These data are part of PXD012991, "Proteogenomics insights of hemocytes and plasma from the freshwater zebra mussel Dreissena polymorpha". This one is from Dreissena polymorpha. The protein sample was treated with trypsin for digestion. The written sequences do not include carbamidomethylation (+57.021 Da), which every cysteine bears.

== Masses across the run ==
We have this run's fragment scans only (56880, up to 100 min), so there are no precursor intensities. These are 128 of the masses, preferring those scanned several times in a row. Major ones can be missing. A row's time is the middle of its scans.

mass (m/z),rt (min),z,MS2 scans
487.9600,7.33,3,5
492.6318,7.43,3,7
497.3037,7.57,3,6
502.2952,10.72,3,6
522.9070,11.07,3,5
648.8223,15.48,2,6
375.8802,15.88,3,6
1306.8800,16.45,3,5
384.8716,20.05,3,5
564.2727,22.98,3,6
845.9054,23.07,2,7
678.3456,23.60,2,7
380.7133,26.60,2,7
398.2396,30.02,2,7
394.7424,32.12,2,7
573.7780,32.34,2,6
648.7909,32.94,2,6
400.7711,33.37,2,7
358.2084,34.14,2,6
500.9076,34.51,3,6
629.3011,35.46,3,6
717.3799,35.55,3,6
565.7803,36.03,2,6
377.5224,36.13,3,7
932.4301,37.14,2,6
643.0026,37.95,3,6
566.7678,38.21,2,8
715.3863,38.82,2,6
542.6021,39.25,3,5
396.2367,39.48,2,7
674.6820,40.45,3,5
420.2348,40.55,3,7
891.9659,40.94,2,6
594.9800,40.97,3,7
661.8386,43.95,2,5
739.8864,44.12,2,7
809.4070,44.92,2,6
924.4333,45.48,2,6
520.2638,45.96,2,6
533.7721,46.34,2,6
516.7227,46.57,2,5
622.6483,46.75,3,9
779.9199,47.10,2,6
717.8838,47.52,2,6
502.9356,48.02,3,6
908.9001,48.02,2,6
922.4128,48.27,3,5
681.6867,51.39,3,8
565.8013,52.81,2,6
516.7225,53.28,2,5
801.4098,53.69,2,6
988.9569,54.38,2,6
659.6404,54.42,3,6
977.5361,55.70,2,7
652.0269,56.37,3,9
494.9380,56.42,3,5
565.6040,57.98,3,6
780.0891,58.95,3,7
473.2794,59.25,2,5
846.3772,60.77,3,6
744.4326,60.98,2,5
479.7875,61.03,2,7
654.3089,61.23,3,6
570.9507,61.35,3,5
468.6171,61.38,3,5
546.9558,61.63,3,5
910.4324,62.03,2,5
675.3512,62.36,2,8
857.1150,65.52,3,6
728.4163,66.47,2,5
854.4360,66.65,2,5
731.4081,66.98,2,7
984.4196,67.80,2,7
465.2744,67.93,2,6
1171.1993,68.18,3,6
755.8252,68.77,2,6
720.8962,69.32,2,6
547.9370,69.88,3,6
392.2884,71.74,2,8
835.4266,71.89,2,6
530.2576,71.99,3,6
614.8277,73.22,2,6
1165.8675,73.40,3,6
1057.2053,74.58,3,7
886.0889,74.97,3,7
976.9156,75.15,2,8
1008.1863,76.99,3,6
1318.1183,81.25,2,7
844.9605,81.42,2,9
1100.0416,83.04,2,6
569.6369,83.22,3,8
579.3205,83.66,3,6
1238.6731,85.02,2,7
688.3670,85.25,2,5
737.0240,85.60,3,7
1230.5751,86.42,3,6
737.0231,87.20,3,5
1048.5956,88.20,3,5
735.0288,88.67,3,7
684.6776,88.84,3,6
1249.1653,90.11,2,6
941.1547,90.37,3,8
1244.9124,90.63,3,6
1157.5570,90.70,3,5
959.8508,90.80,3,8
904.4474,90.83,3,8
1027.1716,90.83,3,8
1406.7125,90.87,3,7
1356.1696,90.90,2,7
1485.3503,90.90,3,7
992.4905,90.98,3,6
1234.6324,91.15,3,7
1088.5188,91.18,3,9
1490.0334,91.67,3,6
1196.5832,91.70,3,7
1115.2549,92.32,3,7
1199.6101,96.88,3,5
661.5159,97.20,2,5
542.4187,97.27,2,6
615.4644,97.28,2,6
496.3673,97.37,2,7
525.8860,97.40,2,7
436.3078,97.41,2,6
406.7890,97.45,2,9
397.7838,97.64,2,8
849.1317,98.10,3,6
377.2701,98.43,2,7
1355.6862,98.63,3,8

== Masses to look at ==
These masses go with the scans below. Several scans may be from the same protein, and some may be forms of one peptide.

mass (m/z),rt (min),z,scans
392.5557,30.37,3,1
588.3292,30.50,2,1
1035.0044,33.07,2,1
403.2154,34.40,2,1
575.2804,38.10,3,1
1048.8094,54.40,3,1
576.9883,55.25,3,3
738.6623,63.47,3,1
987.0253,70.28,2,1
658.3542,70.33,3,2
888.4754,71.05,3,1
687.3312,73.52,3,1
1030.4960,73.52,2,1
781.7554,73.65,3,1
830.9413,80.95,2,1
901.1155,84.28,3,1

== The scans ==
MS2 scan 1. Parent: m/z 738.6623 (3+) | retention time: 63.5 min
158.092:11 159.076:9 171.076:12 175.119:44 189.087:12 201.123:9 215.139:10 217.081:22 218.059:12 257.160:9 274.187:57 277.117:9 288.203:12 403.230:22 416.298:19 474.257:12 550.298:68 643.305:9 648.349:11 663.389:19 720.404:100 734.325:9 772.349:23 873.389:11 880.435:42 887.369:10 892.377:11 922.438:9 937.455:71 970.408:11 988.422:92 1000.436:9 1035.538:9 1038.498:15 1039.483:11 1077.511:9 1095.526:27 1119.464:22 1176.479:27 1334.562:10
Shortlist:
- TDELREEDMGTGCGLFEVR (99%)
From: T-complex protein 1 subunit gamma (DPMN_107594, A0A9D4K767)
What each peak is: 158.092 (y1-NH3), 159.076 (int. GT), 175.119 (y1), 189.087 (a2), 217.081 (b2), 218.059 (int. GC), 257.160 (y2-NH3), 274.187 (y2), 277.117 (int. FE), 403.230 (y3), 550.298 (y4), 663.389 (y5), 720.404 (y6), 873.389 (b7), 880.435 (y7), 937.455 (y8), 970.408 (b8-H2O), 988.422 (b8), 1038.498 (y9), 1077.511 (y10-H2O), 1095.526 (y10), 1119.464 (b9), 1176.479 (b10), 1334.562 (b12)

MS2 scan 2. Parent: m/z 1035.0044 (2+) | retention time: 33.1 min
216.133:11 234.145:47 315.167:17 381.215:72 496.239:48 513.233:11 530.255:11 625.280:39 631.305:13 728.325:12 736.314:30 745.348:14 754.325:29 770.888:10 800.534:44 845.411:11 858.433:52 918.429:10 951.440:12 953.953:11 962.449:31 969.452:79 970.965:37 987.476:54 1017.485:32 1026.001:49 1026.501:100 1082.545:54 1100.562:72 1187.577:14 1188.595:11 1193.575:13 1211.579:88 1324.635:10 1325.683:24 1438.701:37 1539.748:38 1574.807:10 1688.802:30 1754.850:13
Shortlist:
- KGESQTNIEISKEEDFSK (99%)
From: T-complex protein 1 subunit gamma (DPMN_107594, A0A9D4K767)
What each peak is: 216.133 (y2-H2O), 234.145 (y2), 315.167 (b3), 381.215 (y3), 496.239 (y4), 513.233 (b5-NH3), 530.255 (b5), 625.280 (y5), 631.305 (b6), 728.325 (b7-NH3), 736.314 (y6-H2O), 745.348 (b7), 754.325 (y6), 858.433 (b8), 918.429 (b16 2+), 951.440 (y8-H2O), 962.449 (y17-NH3 2+), 969.452 (y8), 970.965 (y17 2+), 987.476 (b9), 1026.001 (prec-H2O 2+), 1026.501 (prec-NH3 2+), 1082.545 (y9), 1100.562 (b10), 1187.577 (b11), 1193.575 (y10-H2O), 1211.579 (y10), 1438.701 (y12), 1539.748 (y13), 1688.802 (b15), 1754.850 (y15)

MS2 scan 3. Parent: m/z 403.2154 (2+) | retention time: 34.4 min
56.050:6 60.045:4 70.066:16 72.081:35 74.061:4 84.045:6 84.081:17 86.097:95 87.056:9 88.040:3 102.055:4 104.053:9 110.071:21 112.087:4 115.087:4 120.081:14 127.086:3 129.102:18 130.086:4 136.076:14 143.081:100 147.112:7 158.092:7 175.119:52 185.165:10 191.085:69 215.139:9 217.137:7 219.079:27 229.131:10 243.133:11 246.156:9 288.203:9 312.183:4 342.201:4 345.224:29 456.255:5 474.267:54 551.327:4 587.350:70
Shortlist:
- SMIEVAR (98%)
From: T-complex protein 1 subunit gamma (DPMN_107594, A0A9D4K767)
What each peak is: 60.045 (a1), 72.081 (imm V), 84.045 (imm E-H2O), 86.097 (imm L/I), 102.055 (imm E), 104.053 (imm M), 112.087 (imm R-NH3), 158.092 (y1-NH3), 175.119 (y1), 191.085 (a2), 215.139 (int. IE-CO), 219.079 (b2), 229.131 (y2-NH3), 243.133 (int. IE), 246.156 (y2), 342.201 (int. IEV), 345.224 (y3), 456.255 (y4-H2O), 474.267 (y4), 587.350 (y5)

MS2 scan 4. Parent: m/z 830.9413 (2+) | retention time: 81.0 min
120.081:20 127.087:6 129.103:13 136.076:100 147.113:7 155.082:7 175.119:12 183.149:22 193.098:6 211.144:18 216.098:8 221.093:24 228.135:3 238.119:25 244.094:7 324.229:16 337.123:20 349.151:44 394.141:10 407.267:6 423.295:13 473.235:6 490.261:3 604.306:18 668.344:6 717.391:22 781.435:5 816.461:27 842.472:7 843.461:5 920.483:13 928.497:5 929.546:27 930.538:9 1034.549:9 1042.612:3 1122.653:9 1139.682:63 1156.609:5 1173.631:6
Shortlist:
- [Acetyl]-MYGQPIIVLNQNTK (99%)
From: T-complex protein 1 subunit gamma (DPMN_107594, A0A9D4K767)
What each peak is: 129.103 (y1-H2O), 136.076 (imm Y), 147.113 (y1), 183.149 (int. PI-CO), 193.098 (int. YG-CO), 211.144 (int. PI), 216.098 (int. NT), 221.093 (int. YG), 228.135 (int. LN), 324.229 (int. PII), 337.123 (b2), 349.151 (int. YGQ), 394.141 (b3), 423.295 (int. PIIV), 473.235 (y4-NH3), 490.261 (y4), 604.306 (y5), 717.391 (y6), 816.461 (y7), 929.546 (y8), 1122.653 (y10-NH3), 1139.682 (y10)

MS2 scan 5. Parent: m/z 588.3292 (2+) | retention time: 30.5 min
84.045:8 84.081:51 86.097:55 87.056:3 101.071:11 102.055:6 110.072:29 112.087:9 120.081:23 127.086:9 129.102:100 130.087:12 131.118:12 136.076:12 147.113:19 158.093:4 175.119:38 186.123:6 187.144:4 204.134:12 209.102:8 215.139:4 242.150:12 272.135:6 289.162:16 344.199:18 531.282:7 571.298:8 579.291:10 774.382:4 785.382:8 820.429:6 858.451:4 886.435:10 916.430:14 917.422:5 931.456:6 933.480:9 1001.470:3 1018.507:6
Shortlist:
- KVQFGNINAGK (90%)
From: T-complex protein 1 subunit gamma (DPMN_107594, A0A9D4K767)
What each peak is: 84.045 (imm Q-NH3), 84.081 (imm K-NH3), 86.097 (imm L/I), 87.056 (imm N), 101.071 (imm Q), 120.081 (imm F), 129.102 (y1-H2O), 130.087 (y1-NH3), 147.113 (y1), 186.123 (y2-H2O), 204.134 (y2), 820.429 (y8), 931.456 (y9-NH3)

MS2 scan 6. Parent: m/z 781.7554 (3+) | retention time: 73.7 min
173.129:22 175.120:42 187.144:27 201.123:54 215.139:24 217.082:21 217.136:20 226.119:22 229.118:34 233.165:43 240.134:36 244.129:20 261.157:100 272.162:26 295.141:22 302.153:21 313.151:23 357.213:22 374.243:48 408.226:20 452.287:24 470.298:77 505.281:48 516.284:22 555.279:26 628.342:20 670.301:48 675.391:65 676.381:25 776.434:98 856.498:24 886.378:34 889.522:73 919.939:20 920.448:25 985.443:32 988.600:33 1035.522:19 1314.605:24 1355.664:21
Shortlist:
- VEKIPGGTIEDSEVLTGIMINK (90%)
From: T-complex protein 1 subunit gamma (DPMN_107594, A0A9D4K767)
What each peak is: 187.144 (int. TI-CO), 201.123 (a2), 215.139 (int. TI), 217.082 (int. SE), 229.118 (b2), 244.129 (y2-NH3), 261.157 (y2), 272.162 (int. GTI), 302.153 (int. GIM), 313.151 (int. PGGT), 357.213 (b3), 374.243 (y3), 452.287 (b4-H2O), 470.298 (b4), 505.281 (y4), 555.279 (int. PGGTIE), 675.391 (y6), 776.434 (y7), 889.522 (y8), 988.600 (y9), 1355.664 (b13)

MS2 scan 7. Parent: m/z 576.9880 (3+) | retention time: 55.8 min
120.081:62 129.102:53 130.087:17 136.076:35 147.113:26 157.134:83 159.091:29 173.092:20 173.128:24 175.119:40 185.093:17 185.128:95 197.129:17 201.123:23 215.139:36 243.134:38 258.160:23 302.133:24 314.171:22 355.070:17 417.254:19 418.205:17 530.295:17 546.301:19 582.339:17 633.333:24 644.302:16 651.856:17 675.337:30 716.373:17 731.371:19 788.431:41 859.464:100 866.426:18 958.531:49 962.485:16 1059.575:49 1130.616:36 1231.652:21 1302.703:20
Shortlist:
- IALEATATVALEEGGRK (99%)
From: T-complex protein 1 subunit gamma (DPMN_107594, A0A9D4K767)
What each peak is: 129.102 (y1-H2O), 130.087 (y1-NH3), 147.113 (y1), 157.134 (a2), 173.092 (int. AT), 173.128 (int. TV-CO), 185.128 (b2), 201.123 (int. TV), 215.139 (int. LE-CO), 243.134 (int. LE), 302.133 (int. EAT), 314.171 (int. ALE), 417.254 (y4), 530.295 (y10 2+), 546.301 (y5), 651.856 (y13 2+), 675.337 (y6), 716.373 (y14 2+), 788.431 (y7), 859.464 (y8), 958.531 (y9), 1059.575 (y10), 1130.616 (y11), 1231.652 (y12), 1302.703 (y13)

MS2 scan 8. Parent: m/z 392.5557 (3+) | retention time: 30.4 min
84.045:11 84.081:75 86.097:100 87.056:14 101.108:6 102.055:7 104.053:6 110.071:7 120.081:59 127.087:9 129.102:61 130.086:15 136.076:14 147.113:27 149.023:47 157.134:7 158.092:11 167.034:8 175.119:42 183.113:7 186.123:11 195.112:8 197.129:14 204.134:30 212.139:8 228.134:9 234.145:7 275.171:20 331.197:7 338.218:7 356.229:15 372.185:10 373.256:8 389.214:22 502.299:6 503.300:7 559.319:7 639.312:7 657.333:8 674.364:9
Shortlist:
- KVQFGNINAGK (99%)
From: T-complex protein 1 subunit gamma (DPMN_107594, A0A9D4K767)
What each peak is: 84.045 (imm Q-NH3), 84.081 (imm K-NH3), 86.097 (imm L/I), 87.056 (imm N), 101.108 (a1), 120.081 (imm F), 129.102 (y1-H2O), 130.086 (y1-NH3), 147.113 (y1), 186.123 (y2-H2O), 195.112 (y4 2+), 204.134 (y2), 228.134 (int. VQ), 275.171 (y3), 338.218 (b3-H2O), 356.229 (b3), 372.185 (y4-NH3), 389.214 (y4), 502.299 (y5), 503.300 (b4), 657.333 (b6-NH3), 674.364 (b6)

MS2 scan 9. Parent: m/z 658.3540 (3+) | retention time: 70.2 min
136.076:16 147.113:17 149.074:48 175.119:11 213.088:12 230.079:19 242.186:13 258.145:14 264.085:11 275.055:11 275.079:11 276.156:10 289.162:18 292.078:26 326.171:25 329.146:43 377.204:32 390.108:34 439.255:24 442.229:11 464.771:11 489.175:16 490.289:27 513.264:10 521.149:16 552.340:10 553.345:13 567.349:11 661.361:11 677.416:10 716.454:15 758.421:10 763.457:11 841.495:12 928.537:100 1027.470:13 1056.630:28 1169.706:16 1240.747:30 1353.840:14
Shortlist:
- MCNDVIALKPDLIITEK (99%)
From: T-complex protein 1 subunit gamma (DPMN_107594, A0A9D4K767)
What each peak is: 147.113 (y1), 213.088 (int. PD), 230.079 (int. ND), 242.186 (int. LK), 258.145 (y2-H2O), 264.085 (a2), 275.079 (int. CN), 276.156 (y2), 292.078 (b2), 326.171 (int. PDL), 329.146 (int. NDV), 377.204 (y3), 390.108 (int. CND), 439.255 (int. PDLI), 442.229 (int. NDVI), 464.771 (y8 2+), 489.175 (int. CNDV), 490.289 (y4), 521.149 (b4), 552.340 (int. PDLII), 677.416 (y12 2+), 716.454 (y6), 841.495 (y15 2+), 928.537 (y8), 1056.630 (y9), 1169.706 (y10), 1240.747 (y11), 1353.840 (y12)

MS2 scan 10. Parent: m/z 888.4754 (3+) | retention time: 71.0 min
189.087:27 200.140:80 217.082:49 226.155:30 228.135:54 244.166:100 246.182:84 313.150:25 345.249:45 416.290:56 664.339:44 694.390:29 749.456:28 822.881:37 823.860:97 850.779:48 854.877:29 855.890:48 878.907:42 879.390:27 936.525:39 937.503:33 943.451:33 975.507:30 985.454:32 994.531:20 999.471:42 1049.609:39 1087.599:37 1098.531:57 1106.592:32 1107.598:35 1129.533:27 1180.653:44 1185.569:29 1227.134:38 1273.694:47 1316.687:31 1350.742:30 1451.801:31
Shortlist:
- IPGGTIEDSEVLTGIMINKDVVHPK with an M+1 precursor (90%)
From: T-complex protein 1 subunit gamma (DPMN_107594, A0A9D4K767)
What each peak is: 226.155 (y2-H2O), 244.166 (y2), 313.150 (int. PGGT), 694.390 (y6), 936.525 (y8), 999.471 (b10), 1049.609 (y9), 1098.531 (b11), 1180.653 (y10), 1350.742 (y12), 1451.801 (y13)

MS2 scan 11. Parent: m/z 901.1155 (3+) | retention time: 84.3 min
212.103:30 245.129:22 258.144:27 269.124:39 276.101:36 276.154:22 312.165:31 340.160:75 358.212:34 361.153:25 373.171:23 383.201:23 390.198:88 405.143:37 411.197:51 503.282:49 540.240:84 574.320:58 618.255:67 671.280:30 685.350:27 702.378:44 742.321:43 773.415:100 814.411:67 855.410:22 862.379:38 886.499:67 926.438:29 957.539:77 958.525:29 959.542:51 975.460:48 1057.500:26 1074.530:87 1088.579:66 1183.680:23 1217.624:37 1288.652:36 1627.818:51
Shortlist:
- NVM[Oxidation]QEPFLVPGGGAAEMALAQALNEK (99%)
From: T-complex protein 1 subunit gamma (DPMN_107594, A0A9D4K767)
What each peak is: 212.103 (int. PGG), 245.129 (int. PF), 258.144 (y2-H2O), 269.124 (int. PGGG), 276.101 (int. M[Oxidation]Q), 276.154 (y2), 340.160 (int. PGGGA), 358.212 (int. PFL), 361.153 (b3), 373.171 (y3-NH3), 390.198 (y3), 405.143 (int. M[Oxidation]QE), 411.197 (int. PGGGAA), 503.282 (y4), 574.320 (y5), 618.255 (b5), 685.350 (y6-NH3), 702.378 (y6), 773.415 (y7), 814.411 (y17 2+), 862.379 (b7), 886.499 (y8), 957.539 (y9), 975.460 (b8), 1057.500 (b9-NH3), 1074.530 (b9), 1088.579 (y10), 1217.624 (y11), 1288.652 (y12), 1627.818 (y17)

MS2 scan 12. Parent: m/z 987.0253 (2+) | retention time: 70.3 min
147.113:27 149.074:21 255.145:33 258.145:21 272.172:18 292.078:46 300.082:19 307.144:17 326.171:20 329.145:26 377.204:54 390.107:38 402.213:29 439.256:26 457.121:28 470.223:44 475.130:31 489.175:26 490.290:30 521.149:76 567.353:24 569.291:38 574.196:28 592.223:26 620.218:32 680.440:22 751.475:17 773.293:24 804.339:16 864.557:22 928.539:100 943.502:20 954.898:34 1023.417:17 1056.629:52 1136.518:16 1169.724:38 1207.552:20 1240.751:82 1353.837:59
The same neutral mass as scan 9, in a different charge state and at about the same time. Shared peaks include that scan's y1, y3, y4, y8, y9, y10, y11 and y12.
Shortlist:
- MCNDVIALKPDLIITEK (99%)
From: T-complex protein 1 subunit gamma (DPMN_107594, A0A9D4K767)
What each peak is: 147.113 (y1), 258.145 (y2-H2O), 292.078 (b2), 326.171 (int. PDL), 329.145 (int. NDV), 377.204 (y3), 390.107 (int. CND), 439.256 (int. PDLI), 489.175 (int. CNDV), 490.290 (y4), 521.149 (b4), 592.223 (a5), 620.218 (b5), 804.339 (b7), 928.539 (y8), 1056.629 (y9), 1169.724 (y10), 1240.751 (y11), 1353.837 (y12)

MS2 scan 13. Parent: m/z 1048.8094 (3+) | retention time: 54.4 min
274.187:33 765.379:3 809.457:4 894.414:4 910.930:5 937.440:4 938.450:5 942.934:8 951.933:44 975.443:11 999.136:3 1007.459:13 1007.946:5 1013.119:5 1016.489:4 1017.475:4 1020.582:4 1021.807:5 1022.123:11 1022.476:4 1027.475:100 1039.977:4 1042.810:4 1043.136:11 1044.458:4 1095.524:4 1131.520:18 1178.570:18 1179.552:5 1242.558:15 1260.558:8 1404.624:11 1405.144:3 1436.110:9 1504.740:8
Relative to scan 1, this peptide measures about 930.44 Da heavier. Recurring here: scan 1's y2, y8 and y10.
Shortlist:
- ACGGTVVNRTDELREEDM[Oxidation]GTGCGLFEVR (90%)
From: T-complex protein 1 subunit gamma (DPMN_107594, A0A9D4K767)
What each peak is: 274.187 (y2), 765.379 (b14 2+), 894.414 (b16 2+), 910.930 (y16-CH4SO 2+), 937.440 (y8), 938.450 (y8 iso1), 942.934 (y16 2+), 951.933 (b17 2+), 1007.459 (y17 2+), 1016.489 (b10), 1027.475 (prec-CH4SO 3+), 1042.810 (prec-H2O 3+), 1043.136 (prec-NH3 3+), 1095.524 (y10), 1131.520 (b11), 1242.558 (y11), 1260.558 (b12), 1436.110 (b26 2+)

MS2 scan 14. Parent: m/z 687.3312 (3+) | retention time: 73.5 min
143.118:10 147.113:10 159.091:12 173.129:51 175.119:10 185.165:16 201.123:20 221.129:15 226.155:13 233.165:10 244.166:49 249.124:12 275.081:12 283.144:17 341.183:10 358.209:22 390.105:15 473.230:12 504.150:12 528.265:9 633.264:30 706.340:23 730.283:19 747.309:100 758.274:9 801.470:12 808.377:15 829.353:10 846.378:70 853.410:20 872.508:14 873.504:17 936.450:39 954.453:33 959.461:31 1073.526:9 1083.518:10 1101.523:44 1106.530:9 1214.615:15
Shortlist:
- KIGDEYFTFLVNCDNPK (99%)
From: T-complex protein 1 subunit gamma (DPMN_107594, A0A9D4K767)
What each peak is: 147.113 (y1), 221.129 (int. FT-CO), 226.155 (y2-H2O), 244.166 (y2), 249.124 (int. FT), 275.081 (int. NC), 341.183 (y3-NH3), 358.209 (y3), 390.105 (int. NCD), 504.150 (int. NCDN), 633.264 (y5), 706.340 (b6), 730.283 (y6-NH3), 747.309 (y6), 829.353 (y7-NH3), 846.378 (y7), 853.410 (b7), 936.450 (b8-H2O), 954.453 (b8), 959.461 (y8), 1073.526 (a9), 1083.518 (b9-H2O), 1101.523 (b9), 1106.530 (y9), 1214.615 (b10)

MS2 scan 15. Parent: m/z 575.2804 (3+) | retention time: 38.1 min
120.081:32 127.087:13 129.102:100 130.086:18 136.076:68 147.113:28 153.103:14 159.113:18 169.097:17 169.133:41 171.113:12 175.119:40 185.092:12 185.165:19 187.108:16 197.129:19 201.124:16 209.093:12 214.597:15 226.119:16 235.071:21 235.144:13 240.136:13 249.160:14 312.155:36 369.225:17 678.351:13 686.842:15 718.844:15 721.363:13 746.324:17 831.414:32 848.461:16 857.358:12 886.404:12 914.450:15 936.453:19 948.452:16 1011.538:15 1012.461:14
Shortlist:
- VSTPVDITNKDEM[Oxidation]MK (45%)
- VSTPVDITNKDEMM[Oxidation]K (45%)
Same sequence; the site is what is uncertain.
From: T-complex protein 1 subunit gamma (DPMN_107594, A0A9D4K767)
What each peak is (first sequence): 129.102 (y1-H2O), 130.086 (y1-NH3), 147.113 (y1), 159.113 (a2), 169.097 (b2-H2O), 187.108 (b2), 686.842 (y12-CH4SO 2+), 718.844 (y12 2+), 948.452 (y8-CH4SO), 1012.461 (y8)

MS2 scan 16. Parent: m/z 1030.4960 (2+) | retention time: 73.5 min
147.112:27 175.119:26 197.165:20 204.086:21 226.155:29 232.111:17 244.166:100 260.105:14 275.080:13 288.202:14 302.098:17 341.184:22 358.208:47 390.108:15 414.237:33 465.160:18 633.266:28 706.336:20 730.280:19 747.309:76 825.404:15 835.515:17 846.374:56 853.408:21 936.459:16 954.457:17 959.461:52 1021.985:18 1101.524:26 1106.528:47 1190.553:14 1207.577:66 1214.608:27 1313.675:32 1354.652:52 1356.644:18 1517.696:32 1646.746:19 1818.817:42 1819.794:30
The same neutral mass as scan 14, in a different charge state and at about the same time. Recurring here: scan 14's y1, y2, y3, y5, y6, y7, y8 and y9.
Shortlist:
- KIGDEYFTFLVNCDNPK (99%)
From: T-complex protein 1 subunit gamma (DPMN_107594, A0A9D4K767)
What each peak is: 147.112 (y1), 226.155 (y2-H2O), 244.166 (y2), 275.080 (int. NC), 302.098 (int. GDE), 341.184 (y3-NH3), 358.208 (y3), 390.108 (int. NCD), 414.237 (b4), 465.160 (int. GDEY), 633.266 (y5), 706.336 (b6), 730.280 (y6-NH3), 747.309 (y6), 846.374 (y7), 853.408 (b7), 954.457 (b8), 959.461 (y8), 1021.985 (prec-NH3 2+), 1101.524 (b9), 1106.528 (y9), 1190.553 (y10-NH3), 1207.577 (y10), 1214.608 (b10), 1313.675 (b11), 1354.652 (y11), 1517.696 (y12), 1646.746 (y13)

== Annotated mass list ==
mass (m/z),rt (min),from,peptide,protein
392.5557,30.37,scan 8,KVQFGNINAGK,T-complex protein 1 subunit gamma (A0A9D4K767)
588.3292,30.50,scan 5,KVQFGNINAGK,T-complex protein 1 subunit gamma (A0A9D4K767)
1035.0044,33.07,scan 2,KGESQTNIEISKEEDFSK,T-complex protein 1 subunit gamma (A0A9D4K767)
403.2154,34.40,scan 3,SMIEVAR,T-complex protein 1 subunit gamma (A0A9D4K767)
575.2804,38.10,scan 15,VSTPVDITNKDEM[Oxidation]MK (site uncertain),T-complex protein 1 subunit gamma (A0A9D4K767)
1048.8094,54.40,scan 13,ACGGTVVNRTDELREEDM[Oxidation]GTGCGLFEVR,T-complex protein 1 subunit gamma (A0A9D4K767)
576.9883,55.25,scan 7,IALEATATVALEEGGRK,T-complex protein 1 subunit gamma (A0A9D4K767)
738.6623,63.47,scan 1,TDELREEDMGTGCGLFEVR,T-complex protein 1 subunit gamma (A0A9D4K767)
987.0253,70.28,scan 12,MCNDVIALKPDLIITEK,T-complex protein 1 subunit gamma (A0A9D4K767)
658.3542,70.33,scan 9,MCNDVIALKPDLIITEK,T-complex protein 1 subunit gamma (A0A9D4K767)
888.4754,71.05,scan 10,IPGGTIEDSEVLTGIMINKDVVHPK with an M+1 precursor,T-complex protein 1 subunit gamma (A0A9D4K767)
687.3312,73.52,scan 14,KIGDEYFTFLVNCDNPK,T-complex protein 1 subunit gamma (A0A9D4K767)
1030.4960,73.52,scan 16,KIGDEYFTFLVNCDNPK,T-complex protein 1 subunit gamma (A0A9D4K767)
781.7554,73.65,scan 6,VEKIPGGTIEDSEVLTGIMINK,T-complex protein 1 subunit gamma (A0A9D4K767)
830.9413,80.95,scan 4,[Acetyl]-MYGQPIIVLNQNTK,T-complex protein 1 subunit gamma (A0A9D4K767)
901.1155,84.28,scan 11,NVM[Oxidation]QEPFLVPGGGAAEMALAQALNEK,T-complex protein 1 subunit gamma (A0A9D4K767)

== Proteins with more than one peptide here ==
- Scans 1, 2, 3, 4, 5, 6, 7, 8, 9, 10, 11, 12, 13, 14, 15 and 16: 13 peptides of T-complex protein 1 subunit gamma (DPMN_107594, A0A9D4K767). These scans cover residues 1-14, 20-30, 78-84, 140-154, 175-191, 201-228, 249-266, 278-294, 326-370 and 400-425 of its 554 residues.